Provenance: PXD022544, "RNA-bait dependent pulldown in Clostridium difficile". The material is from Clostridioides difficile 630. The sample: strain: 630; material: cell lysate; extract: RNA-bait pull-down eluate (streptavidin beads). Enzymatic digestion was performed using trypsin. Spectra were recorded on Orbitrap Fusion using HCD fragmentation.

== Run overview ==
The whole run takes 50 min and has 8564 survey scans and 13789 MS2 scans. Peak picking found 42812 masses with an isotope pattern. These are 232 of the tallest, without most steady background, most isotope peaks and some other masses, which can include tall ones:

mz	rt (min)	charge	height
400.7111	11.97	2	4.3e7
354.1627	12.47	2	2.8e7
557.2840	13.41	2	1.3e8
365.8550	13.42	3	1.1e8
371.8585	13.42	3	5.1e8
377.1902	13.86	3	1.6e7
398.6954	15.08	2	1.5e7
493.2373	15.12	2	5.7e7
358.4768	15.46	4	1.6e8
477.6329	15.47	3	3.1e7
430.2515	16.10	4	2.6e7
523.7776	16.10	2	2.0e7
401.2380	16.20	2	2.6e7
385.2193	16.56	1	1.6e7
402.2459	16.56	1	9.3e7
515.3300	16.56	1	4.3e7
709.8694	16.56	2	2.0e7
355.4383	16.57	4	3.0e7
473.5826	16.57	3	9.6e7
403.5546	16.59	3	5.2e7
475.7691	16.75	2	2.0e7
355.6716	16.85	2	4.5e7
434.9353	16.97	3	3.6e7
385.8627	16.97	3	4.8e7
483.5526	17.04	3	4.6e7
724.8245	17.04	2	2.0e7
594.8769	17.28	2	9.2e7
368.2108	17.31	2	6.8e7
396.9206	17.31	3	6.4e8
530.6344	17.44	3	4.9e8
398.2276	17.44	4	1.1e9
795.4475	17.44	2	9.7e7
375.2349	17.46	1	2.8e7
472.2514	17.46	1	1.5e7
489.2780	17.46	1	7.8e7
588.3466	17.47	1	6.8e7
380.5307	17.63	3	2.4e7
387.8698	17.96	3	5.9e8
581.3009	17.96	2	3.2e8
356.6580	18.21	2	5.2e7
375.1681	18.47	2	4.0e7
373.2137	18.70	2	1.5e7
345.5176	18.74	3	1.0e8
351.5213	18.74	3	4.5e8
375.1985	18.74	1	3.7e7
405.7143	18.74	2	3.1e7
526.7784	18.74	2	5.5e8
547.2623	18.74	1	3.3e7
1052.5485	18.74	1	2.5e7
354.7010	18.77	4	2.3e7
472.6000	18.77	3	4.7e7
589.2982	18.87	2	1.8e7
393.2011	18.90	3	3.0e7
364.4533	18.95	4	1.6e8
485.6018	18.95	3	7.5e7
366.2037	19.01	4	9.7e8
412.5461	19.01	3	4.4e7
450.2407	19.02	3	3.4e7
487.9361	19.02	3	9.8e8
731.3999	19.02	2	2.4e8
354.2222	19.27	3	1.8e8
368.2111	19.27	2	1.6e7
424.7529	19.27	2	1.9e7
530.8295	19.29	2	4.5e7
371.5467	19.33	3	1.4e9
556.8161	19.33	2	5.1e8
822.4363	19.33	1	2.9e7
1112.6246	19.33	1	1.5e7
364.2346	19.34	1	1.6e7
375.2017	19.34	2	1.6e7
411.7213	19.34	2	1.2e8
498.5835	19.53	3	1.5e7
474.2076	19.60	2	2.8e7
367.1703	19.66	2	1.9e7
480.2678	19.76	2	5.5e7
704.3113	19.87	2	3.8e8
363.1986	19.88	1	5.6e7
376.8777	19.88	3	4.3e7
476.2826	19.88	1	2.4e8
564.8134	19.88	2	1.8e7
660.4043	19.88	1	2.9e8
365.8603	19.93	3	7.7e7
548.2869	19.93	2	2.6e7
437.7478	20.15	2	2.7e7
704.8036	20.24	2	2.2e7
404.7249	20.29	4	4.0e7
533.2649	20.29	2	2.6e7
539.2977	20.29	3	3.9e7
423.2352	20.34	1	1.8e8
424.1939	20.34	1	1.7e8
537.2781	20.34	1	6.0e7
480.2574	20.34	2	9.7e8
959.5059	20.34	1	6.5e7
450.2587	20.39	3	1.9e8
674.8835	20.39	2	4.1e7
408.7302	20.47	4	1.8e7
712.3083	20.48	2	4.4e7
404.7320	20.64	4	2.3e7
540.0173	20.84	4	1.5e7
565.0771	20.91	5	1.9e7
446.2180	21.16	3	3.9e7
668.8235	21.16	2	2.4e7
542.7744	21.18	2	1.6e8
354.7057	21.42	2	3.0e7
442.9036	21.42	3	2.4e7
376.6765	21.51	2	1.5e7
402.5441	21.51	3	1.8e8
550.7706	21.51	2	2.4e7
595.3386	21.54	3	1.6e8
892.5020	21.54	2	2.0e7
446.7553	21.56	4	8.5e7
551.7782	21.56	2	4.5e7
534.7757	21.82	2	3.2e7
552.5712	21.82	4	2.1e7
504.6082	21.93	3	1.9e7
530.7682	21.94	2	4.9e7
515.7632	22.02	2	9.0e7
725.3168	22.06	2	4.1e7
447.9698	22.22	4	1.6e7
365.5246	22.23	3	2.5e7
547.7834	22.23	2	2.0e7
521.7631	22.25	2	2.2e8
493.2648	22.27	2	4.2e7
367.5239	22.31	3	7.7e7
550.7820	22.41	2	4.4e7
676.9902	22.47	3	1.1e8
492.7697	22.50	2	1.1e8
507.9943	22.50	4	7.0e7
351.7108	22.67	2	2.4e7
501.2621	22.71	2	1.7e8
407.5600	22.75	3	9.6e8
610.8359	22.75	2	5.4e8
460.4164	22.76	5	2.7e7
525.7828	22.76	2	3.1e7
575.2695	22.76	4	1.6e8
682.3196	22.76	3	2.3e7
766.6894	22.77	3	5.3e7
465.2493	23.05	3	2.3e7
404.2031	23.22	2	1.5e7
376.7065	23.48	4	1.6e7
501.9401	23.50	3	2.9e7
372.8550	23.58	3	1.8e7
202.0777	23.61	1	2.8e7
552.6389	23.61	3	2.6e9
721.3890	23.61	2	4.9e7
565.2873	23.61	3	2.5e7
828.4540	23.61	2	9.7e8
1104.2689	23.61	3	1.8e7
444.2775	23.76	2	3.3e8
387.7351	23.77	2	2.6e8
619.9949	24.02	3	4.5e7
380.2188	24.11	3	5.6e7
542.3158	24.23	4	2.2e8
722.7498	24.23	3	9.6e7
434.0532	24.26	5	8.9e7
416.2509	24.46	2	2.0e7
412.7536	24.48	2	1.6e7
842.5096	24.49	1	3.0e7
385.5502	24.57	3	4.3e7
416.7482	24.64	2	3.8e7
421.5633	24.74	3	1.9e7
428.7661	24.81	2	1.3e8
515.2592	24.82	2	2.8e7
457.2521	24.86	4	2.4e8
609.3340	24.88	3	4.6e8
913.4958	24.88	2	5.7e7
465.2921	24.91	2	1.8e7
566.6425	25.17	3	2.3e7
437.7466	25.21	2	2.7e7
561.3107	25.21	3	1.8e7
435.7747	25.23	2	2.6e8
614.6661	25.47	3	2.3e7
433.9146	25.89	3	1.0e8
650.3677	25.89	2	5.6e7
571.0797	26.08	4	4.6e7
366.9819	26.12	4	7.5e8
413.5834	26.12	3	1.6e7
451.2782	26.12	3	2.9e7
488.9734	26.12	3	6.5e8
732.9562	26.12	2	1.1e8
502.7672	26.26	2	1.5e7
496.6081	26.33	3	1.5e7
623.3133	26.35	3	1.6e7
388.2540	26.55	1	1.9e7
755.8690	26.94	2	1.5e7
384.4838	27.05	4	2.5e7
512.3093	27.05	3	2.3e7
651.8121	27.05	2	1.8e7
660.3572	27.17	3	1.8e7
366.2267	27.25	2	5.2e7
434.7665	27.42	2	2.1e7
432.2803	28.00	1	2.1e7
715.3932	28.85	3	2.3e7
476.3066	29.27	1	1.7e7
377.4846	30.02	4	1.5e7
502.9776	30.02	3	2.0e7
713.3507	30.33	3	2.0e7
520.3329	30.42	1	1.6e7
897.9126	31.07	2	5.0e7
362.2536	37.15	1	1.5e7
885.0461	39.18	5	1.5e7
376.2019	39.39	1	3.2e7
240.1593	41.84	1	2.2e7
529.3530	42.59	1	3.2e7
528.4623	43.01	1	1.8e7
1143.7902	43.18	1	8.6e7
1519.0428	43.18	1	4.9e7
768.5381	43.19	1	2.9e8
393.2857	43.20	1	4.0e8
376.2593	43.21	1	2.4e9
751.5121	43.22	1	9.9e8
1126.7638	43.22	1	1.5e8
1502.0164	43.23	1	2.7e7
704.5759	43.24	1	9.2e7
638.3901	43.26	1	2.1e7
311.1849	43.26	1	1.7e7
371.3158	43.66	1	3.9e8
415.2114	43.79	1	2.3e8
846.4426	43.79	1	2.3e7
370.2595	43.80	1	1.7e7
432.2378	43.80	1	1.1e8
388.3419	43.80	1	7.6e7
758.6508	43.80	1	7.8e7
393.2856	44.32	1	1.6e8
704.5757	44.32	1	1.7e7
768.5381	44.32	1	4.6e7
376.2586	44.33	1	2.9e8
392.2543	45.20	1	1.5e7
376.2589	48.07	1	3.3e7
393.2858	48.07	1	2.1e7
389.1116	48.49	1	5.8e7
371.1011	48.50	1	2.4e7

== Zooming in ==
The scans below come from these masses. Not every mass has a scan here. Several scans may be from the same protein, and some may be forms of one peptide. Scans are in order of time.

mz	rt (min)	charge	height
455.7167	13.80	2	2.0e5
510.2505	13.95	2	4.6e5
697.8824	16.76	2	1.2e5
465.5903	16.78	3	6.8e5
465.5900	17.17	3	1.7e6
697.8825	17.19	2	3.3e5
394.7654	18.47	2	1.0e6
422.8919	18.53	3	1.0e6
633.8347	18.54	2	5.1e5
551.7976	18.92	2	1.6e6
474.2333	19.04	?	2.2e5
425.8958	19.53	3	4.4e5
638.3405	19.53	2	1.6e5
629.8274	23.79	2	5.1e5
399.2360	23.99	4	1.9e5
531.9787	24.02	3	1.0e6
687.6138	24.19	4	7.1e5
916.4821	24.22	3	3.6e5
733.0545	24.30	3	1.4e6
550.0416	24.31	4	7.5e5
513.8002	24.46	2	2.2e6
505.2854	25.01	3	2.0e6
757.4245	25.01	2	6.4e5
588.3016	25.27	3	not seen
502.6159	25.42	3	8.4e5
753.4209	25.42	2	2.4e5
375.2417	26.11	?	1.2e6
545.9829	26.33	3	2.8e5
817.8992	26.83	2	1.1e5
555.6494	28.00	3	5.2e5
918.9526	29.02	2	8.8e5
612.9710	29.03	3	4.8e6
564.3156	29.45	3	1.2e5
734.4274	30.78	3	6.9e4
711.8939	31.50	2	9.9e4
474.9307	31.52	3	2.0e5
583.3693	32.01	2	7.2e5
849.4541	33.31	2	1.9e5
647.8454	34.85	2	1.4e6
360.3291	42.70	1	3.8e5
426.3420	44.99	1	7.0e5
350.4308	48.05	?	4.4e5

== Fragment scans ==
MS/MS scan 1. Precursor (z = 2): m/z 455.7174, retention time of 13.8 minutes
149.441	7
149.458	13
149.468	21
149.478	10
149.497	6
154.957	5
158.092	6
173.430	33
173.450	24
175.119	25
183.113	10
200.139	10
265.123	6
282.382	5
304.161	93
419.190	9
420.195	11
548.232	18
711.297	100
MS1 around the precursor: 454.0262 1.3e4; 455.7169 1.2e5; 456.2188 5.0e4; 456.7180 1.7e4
Peak identities:
| m/z | ion |
|---|---|
| 175.119 | y1 |
| 304.161 | y2 |
| 419.190 | y3 |
| 548.232 | y4 |
| 711.297 | y5 |
| 420.195 | y6(2+) |
| 200.139 | b2 |
| 158.092 | y1-NH3 |
| 183.113 | b2-NH3 |
Likeliest peptide: AKYEDER
Assignment confidence: 0.99
From: Phosphoenolpyruvate-protein phosphotransferase (ptsI, Q183J1)

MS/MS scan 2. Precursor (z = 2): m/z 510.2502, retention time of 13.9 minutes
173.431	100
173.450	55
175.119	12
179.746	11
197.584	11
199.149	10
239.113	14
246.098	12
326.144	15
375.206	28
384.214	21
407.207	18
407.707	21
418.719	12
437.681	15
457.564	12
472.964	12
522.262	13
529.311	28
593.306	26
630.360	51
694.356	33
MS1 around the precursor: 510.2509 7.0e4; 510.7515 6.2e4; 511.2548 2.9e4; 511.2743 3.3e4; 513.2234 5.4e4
Peak identities:
| m/z | ion |
|---|---|
| 175.119 | y1 |
| 522.262 | y4 |
| 593.306 | y5 |
| 694.356 | y6 |
| 326.144 | b3 |
| 529.311 | y5-CH4SO |
| 630.360 | y6-CH4SO |
| 407.207 | y7-H2O(2+) |
Likeliest peptide: TSHTAIM(ox)SR
Assignment confidence: 0.99
From: Phosphoenolpyruvate-protein phosphotransferase (ptsI, Q183J1)

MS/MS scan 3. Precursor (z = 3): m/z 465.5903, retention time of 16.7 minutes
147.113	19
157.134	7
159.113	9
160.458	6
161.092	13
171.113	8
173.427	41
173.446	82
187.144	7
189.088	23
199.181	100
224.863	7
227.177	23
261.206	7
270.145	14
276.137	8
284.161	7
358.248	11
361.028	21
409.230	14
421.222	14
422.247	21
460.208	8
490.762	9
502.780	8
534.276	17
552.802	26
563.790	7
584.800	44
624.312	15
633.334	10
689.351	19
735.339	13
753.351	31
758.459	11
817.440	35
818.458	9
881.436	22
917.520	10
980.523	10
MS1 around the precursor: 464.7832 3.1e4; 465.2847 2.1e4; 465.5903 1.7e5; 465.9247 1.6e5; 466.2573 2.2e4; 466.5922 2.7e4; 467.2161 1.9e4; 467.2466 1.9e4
Peak identities:
| m/z | ion |
|---|---|
| 147.113 | y1 |
| 422.247 | y3 |
| 624.312 | y5 |
| 753.351 | y6 |
| 881.436 | y7 |
| 980.523 | y8 |
| 490.762 | y8(2+) |
| 534.276 | y9(2+) |
| 584.800 | y10(2+) |
| 227.177 | b2 |
| 358.248 | y3-CH4SO |
| 689.351 | y6-CH4SO |
| 735.339 | y6-H2O |
| 552.802 | y10-CH4SO(2+) |
| 199.181 | a2 |
| 161.092 | internal TS-CO |
| 189.088 | internal TS |
| 460.208 | internal KESD |
Likeliest peptide: LITSVKESDM(ox)KK
Assignment confidence: 0.99
From: Phosphoenolpyruvate-protein phosphotransferase (ptsI, Q183J1)

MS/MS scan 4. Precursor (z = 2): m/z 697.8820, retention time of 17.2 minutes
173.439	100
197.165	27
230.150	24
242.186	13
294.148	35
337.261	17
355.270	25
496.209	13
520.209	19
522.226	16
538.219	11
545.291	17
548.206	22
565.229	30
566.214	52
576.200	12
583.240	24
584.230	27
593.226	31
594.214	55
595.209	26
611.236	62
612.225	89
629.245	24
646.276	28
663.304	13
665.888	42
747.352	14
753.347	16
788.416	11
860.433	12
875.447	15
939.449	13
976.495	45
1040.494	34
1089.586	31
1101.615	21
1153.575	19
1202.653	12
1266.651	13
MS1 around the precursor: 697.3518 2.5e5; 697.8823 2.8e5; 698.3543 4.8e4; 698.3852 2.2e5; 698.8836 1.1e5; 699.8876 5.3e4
Peak identities:
| m/z | ion |
|---|---|
| 294.148 | y2 |
| 496.209 | y4 |
| 753.347 | y6 |
| 939.449 | y8 |
| 1040.494 | y9 |
| 1153.575 | y10 |
| 1266.651 | y11 |
| 242.186 | b2 |
| 355.270 | b3 |
| 1101.615 | b10 |
| 230.150 | y2-CH4SO |
| 788.416 | y7-CH4SO |
| 875.447 | y8-CH4SO |
| 976.495 | y9-CH4SO |
| 1089.586 | y10-CH4SO |
| 337.261 | b3-H2O |
Likeliest peptide: KLITSVKESDM(ox)K
Assignment confidence: 0.99
From: Phosphoenolpyruvate-protein phosphotransferase (ptsI, Q183J1)

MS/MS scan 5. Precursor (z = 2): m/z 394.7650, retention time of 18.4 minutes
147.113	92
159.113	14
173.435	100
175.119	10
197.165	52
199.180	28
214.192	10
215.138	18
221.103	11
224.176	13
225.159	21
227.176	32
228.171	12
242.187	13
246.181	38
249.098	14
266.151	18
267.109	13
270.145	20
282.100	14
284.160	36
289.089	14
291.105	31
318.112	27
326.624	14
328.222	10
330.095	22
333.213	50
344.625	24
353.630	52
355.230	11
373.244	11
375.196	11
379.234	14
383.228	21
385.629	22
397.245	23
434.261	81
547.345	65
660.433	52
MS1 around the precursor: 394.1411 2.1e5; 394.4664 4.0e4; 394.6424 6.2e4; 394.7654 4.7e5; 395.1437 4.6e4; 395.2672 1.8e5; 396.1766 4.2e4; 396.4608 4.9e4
Relative to scan 4, this peptide measures about 606.23 Da lighter. The peaks in common include scan 4's b2. Shifted by that mass: scan 4's y6 to 147.113 (y1 here), y8 to 333.213 (y3 here), y9 to 434.261 (y4 here), y10 to 547.345 (y5 here).
Peak identities:
| m/z | ion |
|---|---|
| 147.113 | y1 |
| 246.181 | y2 |
| 333.213 | y3 |
| 434.261 | y4 |
| 547.345 | y5 |
| 660.433 | y6 |
| 242.187 | b2 |
| 228.171 | y2-H2O |
| 224.176 | b2-H2O |
| 225.159 | b2-NH3 |
| 214.192 | a2 |
| 328.222 | internal LIT |
Likeliest peptide: KLITSVK
Assignment confidence: 0.95
From: Phosphoenolpyruvate-protein phosphotransferase (ptsI, Q183J1)

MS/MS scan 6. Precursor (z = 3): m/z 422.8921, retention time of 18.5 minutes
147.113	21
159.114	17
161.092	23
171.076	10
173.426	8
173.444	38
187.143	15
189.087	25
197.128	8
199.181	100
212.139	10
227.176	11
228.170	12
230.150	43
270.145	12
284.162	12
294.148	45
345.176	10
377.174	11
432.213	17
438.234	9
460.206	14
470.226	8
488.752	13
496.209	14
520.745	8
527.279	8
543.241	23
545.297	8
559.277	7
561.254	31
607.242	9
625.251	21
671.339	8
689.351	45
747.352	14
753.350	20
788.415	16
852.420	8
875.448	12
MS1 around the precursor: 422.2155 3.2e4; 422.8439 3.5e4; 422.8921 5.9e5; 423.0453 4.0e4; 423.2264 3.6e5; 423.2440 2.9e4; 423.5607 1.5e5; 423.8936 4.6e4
Compared with scan 3, the neutral mass is about 128.09 Da lighter. The peaks in common include scan 3's b2 and y1. Shifted by that mass: scan 3's y3 to 294.148 (y2 here), y5 to 496.209 (y4 here), y6 to 625.251 (y5 here), y7 to 753.350 (y6 here), y8 to 852.420 (y7 here).
Peak identities:
| m/z | ion |
|---|---|
| 147.113 | y1 |
| 294.148 | y2 |
| 496.209 | y4 |
| 625.251 | y5 |
| 753.350 | y6 |
| 377.174 | y6(2+) |
| 852.420 | y7 |
| 470.226 | y8(2+) |
| 520.745 | y9(2+) |
| 227.176 | b2 |
| 230.150 | y2-CH4SO |
| 345.176 | y3-CH4SO |
| 432.213 | y4-CH4SO |
| 561.254 | y5-CH4SO |
| 607.242 | y5-H2O |
| 689.351 | y6-CH4SO |
| 788.415 | y7-CH4SO |
| 875.448 | y8-CH4SO |
| 488.752 | y9-CH4SO(2+) |
| 199.181 | a2 |
| 460.206 | internal KESD |
Likeliest peptide: LITSVKESDM(ox)K
Assignment confidence: 0.99
From: Phosphoenolpyruvate-protein phosphotransferase (ptsI, Q183J1)

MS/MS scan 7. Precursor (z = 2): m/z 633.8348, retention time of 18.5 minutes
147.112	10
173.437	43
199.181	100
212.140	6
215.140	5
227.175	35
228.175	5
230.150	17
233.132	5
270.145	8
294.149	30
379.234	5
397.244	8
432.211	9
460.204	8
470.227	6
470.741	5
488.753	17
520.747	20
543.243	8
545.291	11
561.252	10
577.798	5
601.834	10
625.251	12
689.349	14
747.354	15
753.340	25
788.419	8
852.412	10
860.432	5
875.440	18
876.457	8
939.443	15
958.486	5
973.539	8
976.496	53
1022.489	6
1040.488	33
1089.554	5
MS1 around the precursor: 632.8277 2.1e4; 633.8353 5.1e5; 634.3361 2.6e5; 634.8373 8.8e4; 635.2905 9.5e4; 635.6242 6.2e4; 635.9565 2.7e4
Same neutral mass as scan 6, at another charge and at about the same time. The peaks in common include scan 6's b2, y1, y2, y5, y6, y7, y8(2+) and y9(2+).
Peak identities:
| m/z | ion |
|---|---|
| 147.112 | y1 |
| 294.149 | y2 |
| 625.251 | y5 |
| 753.340 | y6 |
| 852.412 | y7 |
| 939.443 | y8 |
| 470.227 | y8(2+) |
| 1040.488 | y9 |
| 520.747 | y9(2+) |
| 227.175 | b2 |
| 230.150 | y2-CH4SO |
| 432.211 | y4-CH4SO |
| 561.252 | y5-CH4SO |
| 689.349 | y6-CH4SO |
| 788.419 | y7-CH4SO |
| 875.440 | y8-CH4SO |
| 976.496 | y9-CH4SO |
| 1022.489 | y9-H2O |
| 488.753 | y9-CH4SO(2+) |
| 397.244 | b4-H2O |
| 199.181 | a2 |
| 601.834 | precursor-CH4SO(2+) |
| 215.140 | internal IT |
| 460.204 | internal KESD |
Likeliest peptide: LITSVKESDM(ox)K
Assignment confidence: 0.99
From: Phosphoenolpyruvate-protein phosphotransferase (ptsI, Q183J1)

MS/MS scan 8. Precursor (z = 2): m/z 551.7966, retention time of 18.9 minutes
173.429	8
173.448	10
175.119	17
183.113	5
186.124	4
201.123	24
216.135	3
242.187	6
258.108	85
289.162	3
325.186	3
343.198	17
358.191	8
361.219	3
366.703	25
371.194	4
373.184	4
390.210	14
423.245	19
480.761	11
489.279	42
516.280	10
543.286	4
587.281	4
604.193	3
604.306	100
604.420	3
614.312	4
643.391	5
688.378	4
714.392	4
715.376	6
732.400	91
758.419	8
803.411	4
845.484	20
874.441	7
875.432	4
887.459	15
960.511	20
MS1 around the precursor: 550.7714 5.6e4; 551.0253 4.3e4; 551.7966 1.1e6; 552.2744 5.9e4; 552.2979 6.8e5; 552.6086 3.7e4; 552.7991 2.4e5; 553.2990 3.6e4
Peak identities:
| m/z | ion |
|---|---|
| 175.119 | y1 |
| 289.162 | y2 |
| 390.210 | y3 |
| 489.279 | y4 |
| 604.306 | y5 |
| 732.400 | y6 |
| 366.703 | y6(2+) |
| 845.484 | y7 |
| 423.245 | y7(2+) |
| 960.511 | y8 |
| 480.761 | y8(2+) |
| 516.280 | y9(2+) |
| 258.108 | b3 |
| 371.194 | b4 |
| 614.312 | b6 |
| 373.184 | y3-NH3 |
| 587.281 | y5-NH3 |
| 714.392 | y6-H2O |
| 715.376 | y6-NH3 |
| 358.191 | y6-NH3(2+) |
| 343.198 | a4 |
| 543.286 | precursor-NH3(2+) |
| 183.113 | internal VT-H2O |
| 201.123 | internal VT |
| 242.187 | internal IK |
Likeliest peptide: AADIKDVTNR
Assignment confidence: 0.99
From: Phosphoenolpyruvate-protein phosphotransferase (ptsI, Q183J1)

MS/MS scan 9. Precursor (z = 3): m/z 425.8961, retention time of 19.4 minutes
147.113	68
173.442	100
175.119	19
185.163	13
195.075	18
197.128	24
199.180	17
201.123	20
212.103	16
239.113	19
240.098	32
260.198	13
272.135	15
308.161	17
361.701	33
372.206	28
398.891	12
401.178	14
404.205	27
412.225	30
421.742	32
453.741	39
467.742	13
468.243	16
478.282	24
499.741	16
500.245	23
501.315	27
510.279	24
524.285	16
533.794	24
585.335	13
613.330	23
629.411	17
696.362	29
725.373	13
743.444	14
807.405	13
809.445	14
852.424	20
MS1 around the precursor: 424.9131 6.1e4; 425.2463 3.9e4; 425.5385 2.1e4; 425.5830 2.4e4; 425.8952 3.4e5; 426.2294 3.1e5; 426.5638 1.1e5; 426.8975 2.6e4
Peak identities:
| m/z | ion |
|---|---|
| 147.113 | y1 |
| 260.198 | y2 |
| 807.405 | y6 |
| 404.205 | y6(2+) |
| 453.741 | y7(2+) |
| 510.279 | y8(2+) |
| 372.206 | y6-CH4SO(2+) |
| 421.742 | y7-CH4SO(2+) |
| 478.282 | y8-CH4SO(2+) |
| 239.113 | b2-H2O |
| 240.098 | b2-NH3 |
| 361.701 | b6-H2O(2+) |
| 852.424 | b7-NH3 |
| 499.741 | b8-H2O(2+) |
| 401.178 | internal RDE |
| 500.245 | internal VRDE |
Likeliest peptide: QQIVRDEM(ox)LK
Assignment confidence: 0.99
From: Translation initiation factor IF-2 (infB, Q18BH4)

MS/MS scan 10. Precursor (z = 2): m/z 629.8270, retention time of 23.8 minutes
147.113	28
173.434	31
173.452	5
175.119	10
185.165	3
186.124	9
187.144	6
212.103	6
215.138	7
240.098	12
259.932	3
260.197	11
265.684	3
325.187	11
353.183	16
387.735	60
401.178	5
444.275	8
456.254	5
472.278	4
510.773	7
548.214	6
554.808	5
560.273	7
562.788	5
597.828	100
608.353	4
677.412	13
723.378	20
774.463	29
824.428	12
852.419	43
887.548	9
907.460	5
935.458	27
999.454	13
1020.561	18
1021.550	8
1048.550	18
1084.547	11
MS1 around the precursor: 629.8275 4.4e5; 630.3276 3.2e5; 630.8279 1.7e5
Peak identities:
| m/z | ion |
|---|---|
| 147.113 | y1 |
| 260.197 | y2 |
| 240.098 | b2 |
| 353.183 | b3 |
| 608.353 | b5 |
| 723.378 | b6 |
| 852.419 | b7 |
| 999.454 | b8 |
| 472.278 | y4-CH4SO |
| 935.458 | b8-CH4SO |
| 212.103 | a2 |
| 325.187 | a3 |
| 824.428 | a7 |
| 597.828 | precursor-CH4SO(2+) |
| 401.178 | internal RDE |
| 548.214 | internal RDEM(ox) |
Likeliest peptide: (pyro)-QQIVRDEM(ox)LK
Assignment confidence: 0.99
From: Translation initiation factor IF-2 (infB, Q18BH4)

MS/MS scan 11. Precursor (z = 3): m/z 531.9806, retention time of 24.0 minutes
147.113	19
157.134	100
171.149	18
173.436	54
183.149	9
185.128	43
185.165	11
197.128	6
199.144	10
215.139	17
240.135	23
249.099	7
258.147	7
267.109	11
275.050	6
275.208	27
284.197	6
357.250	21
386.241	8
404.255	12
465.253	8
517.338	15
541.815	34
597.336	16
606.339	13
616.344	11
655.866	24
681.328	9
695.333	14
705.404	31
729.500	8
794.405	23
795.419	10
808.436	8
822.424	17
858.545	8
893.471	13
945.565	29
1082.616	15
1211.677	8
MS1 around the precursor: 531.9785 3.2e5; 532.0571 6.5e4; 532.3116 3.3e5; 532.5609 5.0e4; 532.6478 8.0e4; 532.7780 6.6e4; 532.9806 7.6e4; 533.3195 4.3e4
Peak identities:
| m/z | ion |
|---|---|
| 147.113 | y1 |
| 275.208 | y2 |
| 404.255 | y3 |
| 517.338 | y4 |
| 729.500 | y6 |
| 858.545 | y7 |
| 945.565 | y8 |
| 1082.616 | y9 |
| 541.815 | y9(2+) |
| 1211.677 | y10 |
| 606.339 | y10(2+) |
| 655.866 | y11(2+) |
| 705.404 | y12(2+) |
| 185.128 | b2 |
| 284.197 | b3 |
| 386.241 | y3-H2O |
| 597.336 | y10-H2O(2+) |
| 157.134 | a2 |
| 171.149 | internal VV-CO |
| 199.144 | internal VV |
| 240.135 | internal EK-H2O |
| 249.099 | internal EH-H2O |
| 258.147 | internal EK |
| 267.109 | internal EH |
Likeliest peptide: ALVVEHSELVIEKK
Assignment confidence: 0.99
From: Phosphoenolpyruvate-protein phosphotransferase (ptsI, Q183J1)

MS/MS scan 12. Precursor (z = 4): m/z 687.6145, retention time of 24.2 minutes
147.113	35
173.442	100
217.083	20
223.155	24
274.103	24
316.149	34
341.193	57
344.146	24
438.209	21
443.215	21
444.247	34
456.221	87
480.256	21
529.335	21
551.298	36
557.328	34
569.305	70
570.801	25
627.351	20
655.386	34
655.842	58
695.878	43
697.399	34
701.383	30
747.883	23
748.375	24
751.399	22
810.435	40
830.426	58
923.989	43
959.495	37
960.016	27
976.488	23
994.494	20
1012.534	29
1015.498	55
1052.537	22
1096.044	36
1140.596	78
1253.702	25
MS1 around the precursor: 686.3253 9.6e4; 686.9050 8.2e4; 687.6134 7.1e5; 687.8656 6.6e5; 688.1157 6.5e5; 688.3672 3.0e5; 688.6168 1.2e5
Peak identities:
| m/z | ion |
|---|---|
| 147.113 | y1 |
| 341.193 | y3 |
| 456.221 | y4 |
| 569.305 | y5 |
| 697.399 | y6 |
| 1012.534 | y9 |
| 1140.596 | y11 |
| 570.801 | y11(2+) |
| 1253.702 | y12 |
| 627.351 | y12(2+) |
| 695.878 | y13(2+) |
| 810.435 | y15(2+) |
| 923.989 | y18(2+) |
| 959.495 | y19(2+) |
| 1052.537 | y21(2+) |
| 1096.044 | y22(2+) |
| 444.247 | b4 |
| 557.328 | b5 |
| 701.383 | b7 |
| 830.426 | b8 |
| 1015.498 | b11 |
| 747.883 | b15(2+) |
| 976.488 | b20(2+) |
| 438.209 | y4-H2O |
| 751.399 | y14-NH3(2+) |
| 529.335 | a5 |
| 217.083 | internal TD |
| 274.103 | internal SGE |
| 316.149 | internal TDV |
| 480.256 | internal ITQH |
Likeliest peptide: KTDVISGEAGGITQHIGASEVKIN(deam)GHK
Assignment confidence: 0.99
From: Translation initiation factor IF-2 (infB, Q18BH4)

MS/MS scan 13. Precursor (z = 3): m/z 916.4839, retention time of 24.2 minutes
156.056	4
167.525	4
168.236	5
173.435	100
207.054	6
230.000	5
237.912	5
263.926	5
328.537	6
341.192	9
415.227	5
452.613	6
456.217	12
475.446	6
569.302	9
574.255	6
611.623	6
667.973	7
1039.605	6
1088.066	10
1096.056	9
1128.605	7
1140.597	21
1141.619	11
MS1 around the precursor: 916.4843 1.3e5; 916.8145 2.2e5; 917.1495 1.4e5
Same neutral mass as scan 12, at another charge and at about the same time. Shared peaks include scan 12's y3, y4, y5, y11 and y22(2+).
Peak identities:
| m/z | ion |
|---|---|
| 341.192 | y3 |
| 456.217 | y4 |
| 569.302 | y5 |
| 1140.597 | y11 |
| 1096.056 | y22(2+) |
Likeliest peptide: KTDVISGEAGGITQHIGASEVKIN(deam)GHK
Assignment confidence: 0.60
From: Translation initiation factor IF-2 (infB, Q18BH4), if the peptide is right

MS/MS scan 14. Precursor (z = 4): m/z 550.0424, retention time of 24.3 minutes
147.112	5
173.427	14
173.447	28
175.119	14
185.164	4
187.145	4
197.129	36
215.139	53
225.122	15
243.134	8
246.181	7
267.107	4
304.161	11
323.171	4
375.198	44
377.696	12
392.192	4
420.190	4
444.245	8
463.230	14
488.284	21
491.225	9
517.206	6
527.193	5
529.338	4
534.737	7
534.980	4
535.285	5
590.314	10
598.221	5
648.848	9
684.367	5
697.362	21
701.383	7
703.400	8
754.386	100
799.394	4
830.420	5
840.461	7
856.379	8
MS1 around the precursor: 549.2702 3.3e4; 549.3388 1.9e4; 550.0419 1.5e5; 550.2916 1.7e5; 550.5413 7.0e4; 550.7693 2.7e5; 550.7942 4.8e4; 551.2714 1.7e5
Compared with scan 12, this peptide measures about 550.29 Da lighter. Recurring here: scan 12's b4, b7, b8 and y1. Shifted by that mass, divided by the ion's charge: that scan's y11 to 590.314 (y6 here), y12 to 703.400 (y7 here), y15(2+) to 535.285 (y10(2+) here), y18(2+) to 648.848 (y13(2+) here), y19(2+) to 684.367 (y14(2+) here).
Peak identities:
| m/z | ion |
|---|---|
| 147.112 | y1 |
| 246.181 | y2 |
| 590.314 | y6 |
| 703.400 | y7 |
| 840.461 | y8 |
| 535.285 | y10(2+) |
| 648.848 | y13(2+) |
| 684.367 | y14(2+) |
| 444.245 | b4 |
| 701.383 | b7 |
| 830.420 | b8 |
Likeliest peptide: KTDVISGEAGGITQHIGASEVK
Assignment confidence: 0.90
From: Translation initiation factor IF-2 (infB, Q18BH4)

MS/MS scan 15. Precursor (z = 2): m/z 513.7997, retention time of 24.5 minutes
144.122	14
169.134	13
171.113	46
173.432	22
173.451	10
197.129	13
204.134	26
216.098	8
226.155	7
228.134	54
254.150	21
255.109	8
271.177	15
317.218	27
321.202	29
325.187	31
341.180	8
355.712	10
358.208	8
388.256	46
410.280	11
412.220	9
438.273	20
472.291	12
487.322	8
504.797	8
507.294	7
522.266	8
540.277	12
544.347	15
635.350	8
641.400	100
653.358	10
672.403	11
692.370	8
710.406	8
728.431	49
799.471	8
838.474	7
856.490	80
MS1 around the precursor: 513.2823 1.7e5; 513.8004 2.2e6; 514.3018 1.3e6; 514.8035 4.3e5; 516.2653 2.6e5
Peak identities:
| m/z | ion |
|---|---|
| 204.134 | y2 |
| 317.218 | y3 |
| 388.256 | y4 |
| 487.322 | y5 |
| 544.347 | y6 |
| 641.400 | y7 |
| 321.202 | y7(2+) |
| 728.431 | y8 |
| 799.471 | y9 |
| 856.490 | y10 |
| 171.113 | b2 |
| 228.134 | b3 |
| 540.277 | b7 |
| 355.712 | y8-H2O(2+) |
| 838.474 | y10-H2O |
| 522.266 | b7-H2O |
| 692.370 | b9-H2O |
| 504.797 | precursor-H2O(2+) |
| 216.098 | internal GAS |
| 254.150 | internal PGV |
| 325.187 | internal PGVA |
| 341.180 | internal SPGV |
| 438.273 | internal PGVAL |
Likeliest peptide: GIGASPGVALGK
Assignment confidence: 0.99
From: Phosphoenolpyruvate-protein phosphotransferase (ptsI, Q183J1)

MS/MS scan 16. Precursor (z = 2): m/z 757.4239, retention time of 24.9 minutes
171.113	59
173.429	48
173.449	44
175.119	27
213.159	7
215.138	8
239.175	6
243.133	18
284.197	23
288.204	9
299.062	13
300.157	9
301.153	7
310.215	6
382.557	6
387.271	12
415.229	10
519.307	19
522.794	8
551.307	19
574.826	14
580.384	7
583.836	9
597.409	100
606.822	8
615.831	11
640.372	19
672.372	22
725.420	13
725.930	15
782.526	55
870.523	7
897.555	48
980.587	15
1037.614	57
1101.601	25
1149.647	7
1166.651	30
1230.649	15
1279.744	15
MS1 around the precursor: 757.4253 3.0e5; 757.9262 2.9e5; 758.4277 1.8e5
Peak identities:
| m/z | ion |
|---|---|
| 175.119 | y1 |
| 288.204 | y2 |
| 387.271 | y3 |
| 597.409 | y5 |
| 782.526 | y7 |
| 897.555 | y8 |
| 522.794 | y9(2+) |
| 1101.601 | y10 |
| 551.307 | y10(2+) |
| 1230.649 | y11 |
| 615.831 | y11(2+) |
| 672.372 | y12(2+) |
| 171.113 | b2 |
| 284.197 | b3 |
| 580.384 | y5-NH3 |
| 980.587 | y9-CH4SO |
| 1037.614 | y10-CH4SO |
| 519.307 | y10-CH4SO(2+) |
| 1166.651 | y11-CH4SO |
| 606.822 | y11-H2O(2+) |
| 1279.744 | y12-CH4SO |
| 640.372 | y12-CH4SO(2+) |
| 725.420 | precursor-CH4SO(2+) |
| 213.159 | internal VL |
| 215.138 | internal LE-CO |
| 243.133 | internal LE |
| 300.157 | internal LEG |
| 301.153 | internal DGK |
| 310.215 | internal PIV |
Likeliest peptide: AVLEGM(ox)DGKPIVIR
Assignment confidence: 0.99
From: Phosphoenolpyruvate-protein phosphotransferase (ptsI, Q183J1)

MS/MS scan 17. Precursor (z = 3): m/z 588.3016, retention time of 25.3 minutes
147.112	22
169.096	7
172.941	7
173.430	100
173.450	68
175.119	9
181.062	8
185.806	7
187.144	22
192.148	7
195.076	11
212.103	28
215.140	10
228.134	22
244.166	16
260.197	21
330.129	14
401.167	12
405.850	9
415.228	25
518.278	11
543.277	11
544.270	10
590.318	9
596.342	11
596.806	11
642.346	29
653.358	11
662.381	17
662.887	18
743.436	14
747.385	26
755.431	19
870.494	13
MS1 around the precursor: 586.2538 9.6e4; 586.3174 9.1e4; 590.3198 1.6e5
Peak identities:
| m/z | ion |
|---|---|
| 147.112 | y1 |
| 260.197 | y2 |
| 518.278 | y4 |
| 747.385 | y7 |
| 543.277 | b5 |
| 642.346 | b6 |
| 755.431 | b7 |
| 330.129 | internal DDV |
| 401.167 | internal ADDV |
Likeliest peptide: KLADDVLNM(ox)GTAEEIK
Assignment confidence: 0.90
From: Phosphoenolpyruvate-protein phosphotransferase (ptsI, Q183J1)

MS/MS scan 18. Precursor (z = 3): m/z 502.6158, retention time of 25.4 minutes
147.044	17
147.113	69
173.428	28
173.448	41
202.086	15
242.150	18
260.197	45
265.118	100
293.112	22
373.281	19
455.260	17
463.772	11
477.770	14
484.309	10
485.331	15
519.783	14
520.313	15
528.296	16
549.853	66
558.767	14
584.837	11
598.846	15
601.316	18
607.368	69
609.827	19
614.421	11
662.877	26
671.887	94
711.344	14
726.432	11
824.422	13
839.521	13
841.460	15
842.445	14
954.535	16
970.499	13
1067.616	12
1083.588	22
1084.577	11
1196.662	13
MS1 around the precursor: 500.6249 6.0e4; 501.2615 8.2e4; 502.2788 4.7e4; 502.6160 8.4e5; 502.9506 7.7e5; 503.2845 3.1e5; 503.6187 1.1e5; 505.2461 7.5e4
Peak identities:
| m/z | ion |
|---|---|
| 147.113 | y1 |
| 260.197 | y2 |
| 373.281 | y3 |
| 614.421 | y5 |
| 485.331 | y8(2+) |
| 549.853 | y9(2+) |
| 607.368 | y10(2+) |
| 671.887 | y11(2+) |
| 293.112 | b2 |
| 484.309 | y4-NH3 |
| 662.877 | y11-H2O(2+) |
| 558.767 | b9-NH3(2+) |
| 265.118 | a2 |
| 242.150 | internal LQ |
Likeliest peptide: YEDERKALQLLK
Assignment confidence: 0.99
From: Phosphoenolpyruvate-protein phosphotransferase (ptsI, Q183J1)

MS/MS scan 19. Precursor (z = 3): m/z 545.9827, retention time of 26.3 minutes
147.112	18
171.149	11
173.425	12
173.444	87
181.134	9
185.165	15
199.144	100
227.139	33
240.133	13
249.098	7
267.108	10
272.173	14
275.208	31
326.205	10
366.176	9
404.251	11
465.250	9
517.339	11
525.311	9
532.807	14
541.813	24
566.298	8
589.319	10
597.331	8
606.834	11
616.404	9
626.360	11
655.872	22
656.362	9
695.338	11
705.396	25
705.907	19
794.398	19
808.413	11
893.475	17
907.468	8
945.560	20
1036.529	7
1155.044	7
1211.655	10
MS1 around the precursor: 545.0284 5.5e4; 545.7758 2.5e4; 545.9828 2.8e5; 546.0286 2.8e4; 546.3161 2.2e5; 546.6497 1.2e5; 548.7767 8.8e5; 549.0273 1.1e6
Against scan 11, the neutral mass is about 42.01 Da heavier. The peaks in common include scan 11's y2, y3, y4, y8, y9(2+), y10, y11(2+) and y12(2+). Moved by the same mass: that scan's b2 to 227.139, b3 to 326.205.
Peak identities:
| m/z | ion |
|---|---|
| 147.112 | y1 |
| 275.208 | y2 |
| 404.251 | y3 |
| 517.339 | y4 |
| 616.404 | y5 |
| 945.560 | y8 |
| 541.813 | y9(2+) |
| 1211.655 | y10 |
| 655.872 | y11(2+) |
| 705.396 | y12(2+) |
| 227.139 | b2 |
| 326.205 | b3 |
| 907.468 | b8 |
| 532.807 | y9-H2O(2+) |
| 597.331 | y10-H2O(2+) |
| 199.144 | a2 |
| 249.098 | internal EH-H2O |
| 267.108 | internal EH |
| 366.176 | internal VEH |
Likeliest peptide: (ac)-ALVVEHSELVIEKK
Assignment confidence: 0.85
From: Phosphoenolpyruvate-protein phosphotransferase (ptsI, Q183J1)

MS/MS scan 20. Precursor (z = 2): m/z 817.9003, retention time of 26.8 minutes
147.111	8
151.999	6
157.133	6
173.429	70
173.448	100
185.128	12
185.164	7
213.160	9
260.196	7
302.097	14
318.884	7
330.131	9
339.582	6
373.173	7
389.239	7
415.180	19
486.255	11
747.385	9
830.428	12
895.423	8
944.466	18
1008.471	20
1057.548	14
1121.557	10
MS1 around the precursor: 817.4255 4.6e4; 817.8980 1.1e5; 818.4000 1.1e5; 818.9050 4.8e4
Compared with scan 17, the neutral mass is about 128.10 Da lighter. The peaks in common include scan 17's y1, y2 and y7. Shifted by that mass: scan 17's b5 to 415.180 (b4 here).
Peak identities:
| m/z | ion |
|---|---|
| 147.111 | y1 |
| 260.196 | y2 |
| 389.239 | y3 |
| 747.385 | y7 |
| 1008.471 | y9 |
| 1121.557 | y10 |
| 185.128 | b2 |
| 415.180 | b4 |
| 830.428 | y8-CH4SO |
| 944.466 | y9-CH4SO |
| 1057.548 | y10-CH4SO |
| 157.133 | a2 |
| 302.097 | internal ADD |
| 330.131 | internal DDV |
Likeliest peptide: LADDVLNM(ox)GTAEEIK
Assignment confidence: 0.99
From: Phosphoenolpyruvate-protein phosphotransferase (ptsI, Q183J1)

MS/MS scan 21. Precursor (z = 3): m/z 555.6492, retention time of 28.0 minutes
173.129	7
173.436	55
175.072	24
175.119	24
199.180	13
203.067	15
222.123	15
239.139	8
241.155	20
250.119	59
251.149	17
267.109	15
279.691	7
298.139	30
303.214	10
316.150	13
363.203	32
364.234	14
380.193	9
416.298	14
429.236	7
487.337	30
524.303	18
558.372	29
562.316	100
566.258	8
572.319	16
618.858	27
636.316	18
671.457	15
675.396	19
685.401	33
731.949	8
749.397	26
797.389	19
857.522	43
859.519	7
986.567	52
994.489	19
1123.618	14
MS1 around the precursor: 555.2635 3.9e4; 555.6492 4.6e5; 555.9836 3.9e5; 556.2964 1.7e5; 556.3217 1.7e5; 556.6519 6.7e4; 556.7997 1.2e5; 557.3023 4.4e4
Peak identities:
| m/z | ion |
|---|---|
| 175.119 | y1 |
| 303.214 | y2 |
| 416.298 | y3 |
| 487.337 | y4 |
| 558.372 | y5 |
| 279.691 | y5(2+) |
| 671.457 | y6 |
| 857.522 | y8 |
| 986.567 | y9 |
| 1123.618 | y10 |
| 562.316 | y10(2+) |
| 618.858 | y11(2+) |
| 675.396 | y12(2+) |
| 731.949 | y13(2+) |
| 203.067 | b2 |
| 316.150 | b3 |
| 429.236 | b4 |
| 994.489 | b9 |
| 298.139 | b3-H2O |
| 524.303 | b5-H2O |
| 175.072 | a2 |
| 251.149 | internal IH |
| 267.109 | internal HE |
| 364.234 | internal IIH |
| 380.193 | internal IHE |
Likeliest peptide: DSIIIHEGELAALKR
Assignment confidence: 0.99
From: Translation initiation factor IF-2 (infB, Q18BH4)

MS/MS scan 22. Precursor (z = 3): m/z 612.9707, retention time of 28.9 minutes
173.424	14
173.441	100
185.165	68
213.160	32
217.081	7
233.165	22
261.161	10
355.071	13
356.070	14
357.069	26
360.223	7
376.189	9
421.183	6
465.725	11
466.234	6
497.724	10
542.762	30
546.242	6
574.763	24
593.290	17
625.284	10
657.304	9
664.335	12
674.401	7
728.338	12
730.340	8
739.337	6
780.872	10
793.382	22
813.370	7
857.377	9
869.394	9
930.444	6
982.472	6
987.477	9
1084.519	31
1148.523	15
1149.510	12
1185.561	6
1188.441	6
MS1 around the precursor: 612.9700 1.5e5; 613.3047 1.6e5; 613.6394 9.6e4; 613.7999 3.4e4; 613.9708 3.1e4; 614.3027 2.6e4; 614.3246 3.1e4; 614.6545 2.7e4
Peak identities:
| m/z | ion |
|---|---|
| 657.304 | y5 |
| 728.338 | y6 |
| 857.377 | y7 |
| 497.724 | y8(2+) |
| 1148.523 | y10 |
| 574.763 | y10(2+) |
| 625.284 | y11(2+) |
| 739.337 | y13(2+) |
| 213.160 | b2 |
| 360.223 | b3 |
| 664.335 | b12(2+) |
| 793.382 | y7-CH4SO |
| 930.444 | y8-CH4SO |
| 465.725 | y8-CH4SO(2+) |
| 1084.519 | y10-CH4SO |
| 542.762 | y10-CH4SO(2+) |
| 1185.561 | y11-CH4SO |
| 730.340 | y13-H2O(2+) |
| 185.165 | a2 |
| 376.189 | internal FLD |
| 421.183 | internal PGHE |
Likeliest peptide: IVFLDTPGHEAFTSM(ox)R
Assignment confidence: 0.99
From: Translation initiation factor IF-2 (infB, Q18BH4)

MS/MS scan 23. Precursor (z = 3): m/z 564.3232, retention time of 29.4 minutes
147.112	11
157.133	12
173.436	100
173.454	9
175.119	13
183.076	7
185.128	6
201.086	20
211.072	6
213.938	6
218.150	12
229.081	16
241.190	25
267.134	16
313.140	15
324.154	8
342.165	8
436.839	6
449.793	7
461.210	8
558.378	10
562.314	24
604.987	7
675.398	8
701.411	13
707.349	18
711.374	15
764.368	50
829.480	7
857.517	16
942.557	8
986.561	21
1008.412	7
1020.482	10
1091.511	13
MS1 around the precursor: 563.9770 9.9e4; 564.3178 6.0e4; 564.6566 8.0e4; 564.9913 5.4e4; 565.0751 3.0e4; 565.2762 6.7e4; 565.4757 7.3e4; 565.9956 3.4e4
Against scan 21, the neutral mass is about 26.02 Da heavier. Recurring here: scan 21's y1, y8, y9, y10(2+) and y12(2+). Shifted by that mass: that scan's b3 to 342.165.
Peak identities:
| m/z | ion |
|---|---|
| 175.119 | y1 |
| 857.517 | y8 |
| 986.561 | y9 |
| 562.314 | y10(2+) |
| 675.398 | y12(2+) |
| 229.081 | b2 |
| 342.165 | b3 |
| 211.072 | b2-H2O |
| 324.154 | b3-H2O |
| 201.086 | a2 |
Likeliest peptide: (+26)-DSIIIHEGELAALKR
Assignment confidence: 0.80
From: Translation initiation factor IF-2 (infB, Q18BH4), if the peptide is right

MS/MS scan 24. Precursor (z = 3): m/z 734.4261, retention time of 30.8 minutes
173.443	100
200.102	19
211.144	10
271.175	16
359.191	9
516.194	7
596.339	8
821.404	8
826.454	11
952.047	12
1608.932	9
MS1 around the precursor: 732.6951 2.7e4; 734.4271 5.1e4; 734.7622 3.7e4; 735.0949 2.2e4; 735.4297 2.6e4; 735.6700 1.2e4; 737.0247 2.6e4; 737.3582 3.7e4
Peak identities:
| m/z | ion |
|---|---|
| 359.191 | y3 |
| 826.454 | y8 |
| 952.047 | y18(2+) |
| 200.102 | b3 |
Likeliest peptide: AAGVPLIVAINKIDKPGANPDK
Assignment confidence: 0.60
From: Translation initiation factor IF-2 (infB, Q18BH4), if the peptide is right

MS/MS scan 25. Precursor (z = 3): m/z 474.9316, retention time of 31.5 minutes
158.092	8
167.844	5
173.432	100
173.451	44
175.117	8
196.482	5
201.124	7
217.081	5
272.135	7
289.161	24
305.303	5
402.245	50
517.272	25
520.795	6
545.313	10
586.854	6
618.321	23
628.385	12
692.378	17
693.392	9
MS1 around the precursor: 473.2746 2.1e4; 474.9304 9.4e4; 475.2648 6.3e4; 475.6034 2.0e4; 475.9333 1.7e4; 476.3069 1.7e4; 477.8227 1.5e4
Peak identities:
| m/z | ion |
|---|---|
| 175.117 | y1 |
| 289.161 | y3 |
| 402.245 | y4 |
| 517.272 | y5 |
| 618.321 | y6 |
| 545.313 | b5 |
| 692.378 | b6 |
| 158.092 | y1-NH3 |
| 272.135 | y3-NH3 |
| 628.385 | b6-CH4SO |
| 217.081 | internal TD |
Likeliest peptide: KM(ox)VLGFLTDIGGR
Assignment confidence: 0.99
From: Phosphoenolpyruvate-protein phosphotransferase (ptsI, Q183J1)

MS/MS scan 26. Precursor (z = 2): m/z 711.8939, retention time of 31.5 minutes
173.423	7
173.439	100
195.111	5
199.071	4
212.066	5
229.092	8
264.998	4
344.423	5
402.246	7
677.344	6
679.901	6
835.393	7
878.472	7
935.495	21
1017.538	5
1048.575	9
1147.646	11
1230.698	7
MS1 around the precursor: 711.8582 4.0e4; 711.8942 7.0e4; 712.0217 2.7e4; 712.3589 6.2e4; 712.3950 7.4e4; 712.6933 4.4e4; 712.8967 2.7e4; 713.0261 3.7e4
Peak identities:
| m/z | ion |
|---|---|
| 402.246 | y4 |
| 878.472 | y8 |
| 935.495 | y9 |
| 1048.575 | y10 |
| 1147.646 | y11 |
Likeliest peptide: KM(ox)VLGFLTDIGGR
Assignment confidence: 0.90
From: Phosphoenolpyruvate-protein phosphotransferase (ptsI, Q183J1)

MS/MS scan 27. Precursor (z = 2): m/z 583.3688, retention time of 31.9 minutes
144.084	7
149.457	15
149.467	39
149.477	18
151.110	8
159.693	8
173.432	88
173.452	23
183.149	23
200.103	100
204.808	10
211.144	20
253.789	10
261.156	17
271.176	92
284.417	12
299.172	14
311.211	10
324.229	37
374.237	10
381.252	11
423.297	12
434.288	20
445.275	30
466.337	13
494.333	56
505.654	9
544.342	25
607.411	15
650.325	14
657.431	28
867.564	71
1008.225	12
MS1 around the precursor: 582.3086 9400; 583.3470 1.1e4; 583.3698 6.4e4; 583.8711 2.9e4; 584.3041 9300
Peak identities:
| m/z | ion |
|---|---|
| 261.156 | y2 |
| 374.237 | y3 |
| 445.275 | y4 |
| 544.342 | y5 |
| 657.431 | y6 |
| 867.564 | y8 |
| 434.288 | y8(2+) |
| 200.103 | b3 |
| 299.172 | b4 |
| 271.176 | a4 |
| 324.229 | internal PLI |
| 423.297 | internal VPLI |
| 494.333 | internal PLIVA |
Likeliest peptide: AAGVPLIVAINK
Assignment confidence: 0.99
From: Translation initiation factor IF-2 (infB, Q18BH4)

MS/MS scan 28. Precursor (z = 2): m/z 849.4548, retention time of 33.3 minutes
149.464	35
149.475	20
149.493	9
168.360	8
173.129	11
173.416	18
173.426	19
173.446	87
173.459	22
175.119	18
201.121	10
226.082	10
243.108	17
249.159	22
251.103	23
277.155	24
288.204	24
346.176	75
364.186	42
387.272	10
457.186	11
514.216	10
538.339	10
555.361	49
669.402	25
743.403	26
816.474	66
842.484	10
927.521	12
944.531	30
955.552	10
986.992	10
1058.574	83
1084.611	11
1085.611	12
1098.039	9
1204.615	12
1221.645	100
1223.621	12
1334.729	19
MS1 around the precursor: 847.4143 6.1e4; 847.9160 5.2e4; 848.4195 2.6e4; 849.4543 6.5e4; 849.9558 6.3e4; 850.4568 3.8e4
Peak identities:
| m/z | ion |
|---|---|
| 175.119 | y1 |
| 288.204 | y2 |
| 387.272 | y3 |
| 555.361 | y5 |
| 669.402 | y6 |
| 816.474 | y7 |
| 944.531 | y8 |
| 1058.574 | y9 |
| 1221.645 | y10 |
| 1334.729 | y11 |
| 201.121 | b2 |
| 364.186 | b3 |
| 538.339 | y5-NH3 |
| 1204.615 | y10-NH3 |
| 346.176 | b3-H2O |
| 173.129 | a2 |
| 243.108 | internal NQ |
| 249.159 | internal YL-CO |
| 251.103 | internal SY |
| 277.155 | internal YL |
Likeliest peptide: ISYLYNQFNPAVLR
Assignment confidence: 0.99
From: Phosphoenolpyruvate-protein phosphotransferase (ptsI, Q183J1)

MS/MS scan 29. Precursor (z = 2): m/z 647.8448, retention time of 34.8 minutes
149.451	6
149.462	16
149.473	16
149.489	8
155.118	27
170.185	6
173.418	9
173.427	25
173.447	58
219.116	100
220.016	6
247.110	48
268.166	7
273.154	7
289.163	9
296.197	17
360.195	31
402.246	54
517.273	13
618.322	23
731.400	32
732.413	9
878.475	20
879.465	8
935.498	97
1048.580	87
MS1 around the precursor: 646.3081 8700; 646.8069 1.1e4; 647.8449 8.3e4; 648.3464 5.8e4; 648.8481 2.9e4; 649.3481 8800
Relative to scan 25, the neutral mass is about 128.10 Da lighter. Shared peaks include that scan's y3, y4, y5 and y6.
Peak identities:
| m/z | ion |
|---|---|
| 289.163 | y3 |
| 402.246 | y4 |
| 517.273 | y5 |
| 618.322 | y6 |
| 731.400 | y7 |
| 878.475 | y8 |
| 935.498 | y9 |
| 1048.580 | y10 |
| 247.110 | b2 |
| 360.195 | b3 |
| 296.197 | b3-CH4SO |
| 219.116 | a2 |
Likeliest peptide: M(ox)VLGFLTDIGGR
Assignment confidence: 0.99
From: Phosphoenolpyruvate-protein phosphotransferase (ptsI, Q183J1)

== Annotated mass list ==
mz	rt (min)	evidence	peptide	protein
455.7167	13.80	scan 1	AKYEDER	ptsI
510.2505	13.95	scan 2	TSHTAIM(ox)SR	ptsI
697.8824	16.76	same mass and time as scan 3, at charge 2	LITSVKESDM(ox)KK	ptsI
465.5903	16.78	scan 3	LITSVKESDM(ox)KK	ptsI
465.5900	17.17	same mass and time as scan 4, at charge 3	KLITSVKESDM(ox)K	ptsI
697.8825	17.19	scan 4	KLITSVKESDM(ox)K	ptsI
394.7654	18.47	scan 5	KLITSVK	ptsI
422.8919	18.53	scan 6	LITSVKESDM(ox)K	ptsI
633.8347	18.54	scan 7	LITSVKESDM(ox)K	ptsI
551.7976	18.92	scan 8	AADIKDVTNR	ptsI
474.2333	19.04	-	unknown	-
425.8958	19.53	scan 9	QQIVRDEM(ox)LK	infB
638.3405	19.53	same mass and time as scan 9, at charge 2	QQIVRDEM(ox)LK	infB
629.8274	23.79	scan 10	(pyro)-QQIVRDEM(ox)LK	infB
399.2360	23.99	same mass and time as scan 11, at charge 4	ALVVEHSELVIEKK	ptsI
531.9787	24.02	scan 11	ALVVEHSELVIEKK	ptsI
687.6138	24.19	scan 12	KTDVISGEAGGITQHIGASEVKIN(deam)GHK	infB
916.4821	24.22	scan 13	KTDVISGEAGGITQHIGASEVKIN(deam)GHK (uncertain)	infB, if the peptide is right
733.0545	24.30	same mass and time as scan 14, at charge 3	KTDVISGEAGGITQHIGASEVK	infB
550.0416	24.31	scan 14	KTDVISGEAGGITQHIGASEVK	infB
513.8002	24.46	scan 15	GIGASPGVALGK	ptsI
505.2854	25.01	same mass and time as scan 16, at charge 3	AVLEGM(ox)DGKPIVIR	ptsI
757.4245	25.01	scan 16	AVLEGM(ox)DGKPIVIR	ptsI
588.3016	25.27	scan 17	KLADDVLNM(ox)GTAEEIK	ptsI
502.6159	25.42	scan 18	YEDERKALQLLK	ptsI
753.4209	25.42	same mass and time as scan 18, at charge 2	YEDERKALQLLK	ptsI
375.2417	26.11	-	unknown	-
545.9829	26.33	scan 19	(ac)-ALVVEHSELVIEKK	ptsI
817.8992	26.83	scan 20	LADDVLNM(ox)GTAEEIK	ptsI
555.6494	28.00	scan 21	DSIIIHEGELAALKR	infB
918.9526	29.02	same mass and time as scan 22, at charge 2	IVFLDTPGHEAFTSM(ox)R	infB
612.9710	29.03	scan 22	IVFLDTPGHEAFTSM(ox)R	infB
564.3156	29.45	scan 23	(+26)-DSIIIHEGELAALKR (uncertain)	infB, if the peptide is right
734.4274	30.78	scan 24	AAGVPLIVAINKIDKPGANPDK (uncertain)	infB, if the peptide is right
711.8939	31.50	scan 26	KM(ox)VLGFLTDIGGR	ptsI
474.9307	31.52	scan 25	KM(ox)VLGFLTDIGGR	ptsI
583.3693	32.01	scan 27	AAGVPLIVAINK	infB
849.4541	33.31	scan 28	ISYLYNQFNPAVLR	ptsI
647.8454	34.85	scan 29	M(ox)VLGFLTDIGGR	ptsI
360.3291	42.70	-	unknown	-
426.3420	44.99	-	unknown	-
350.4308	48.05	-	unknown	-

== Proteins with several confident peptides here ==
- Scans 1, 2, 3, 4, 5, 6, 7, 8, 11, 15, 16, 17, 18, 19, 20, 25, 26, 28 and 29: 16 peptides of Phosphoenolpyruvate-protein phosphotransferase (ptsI, Q183J1). These scans cover residues 5-30, 126-135, 173-194, 243-256, 318-331, 469-482 and 534-561 of its 570 residues.
- Scans 9, 10, 12, 14, 21, 22 and 27: 6 peptides of Translation initiation factor IF-2 (infB, Q18BH4). These scans cover residues 170-212, 245-256, 415-424 and 590-604 of its 646 residues. Scans 13, 23 and 24 may belong here too.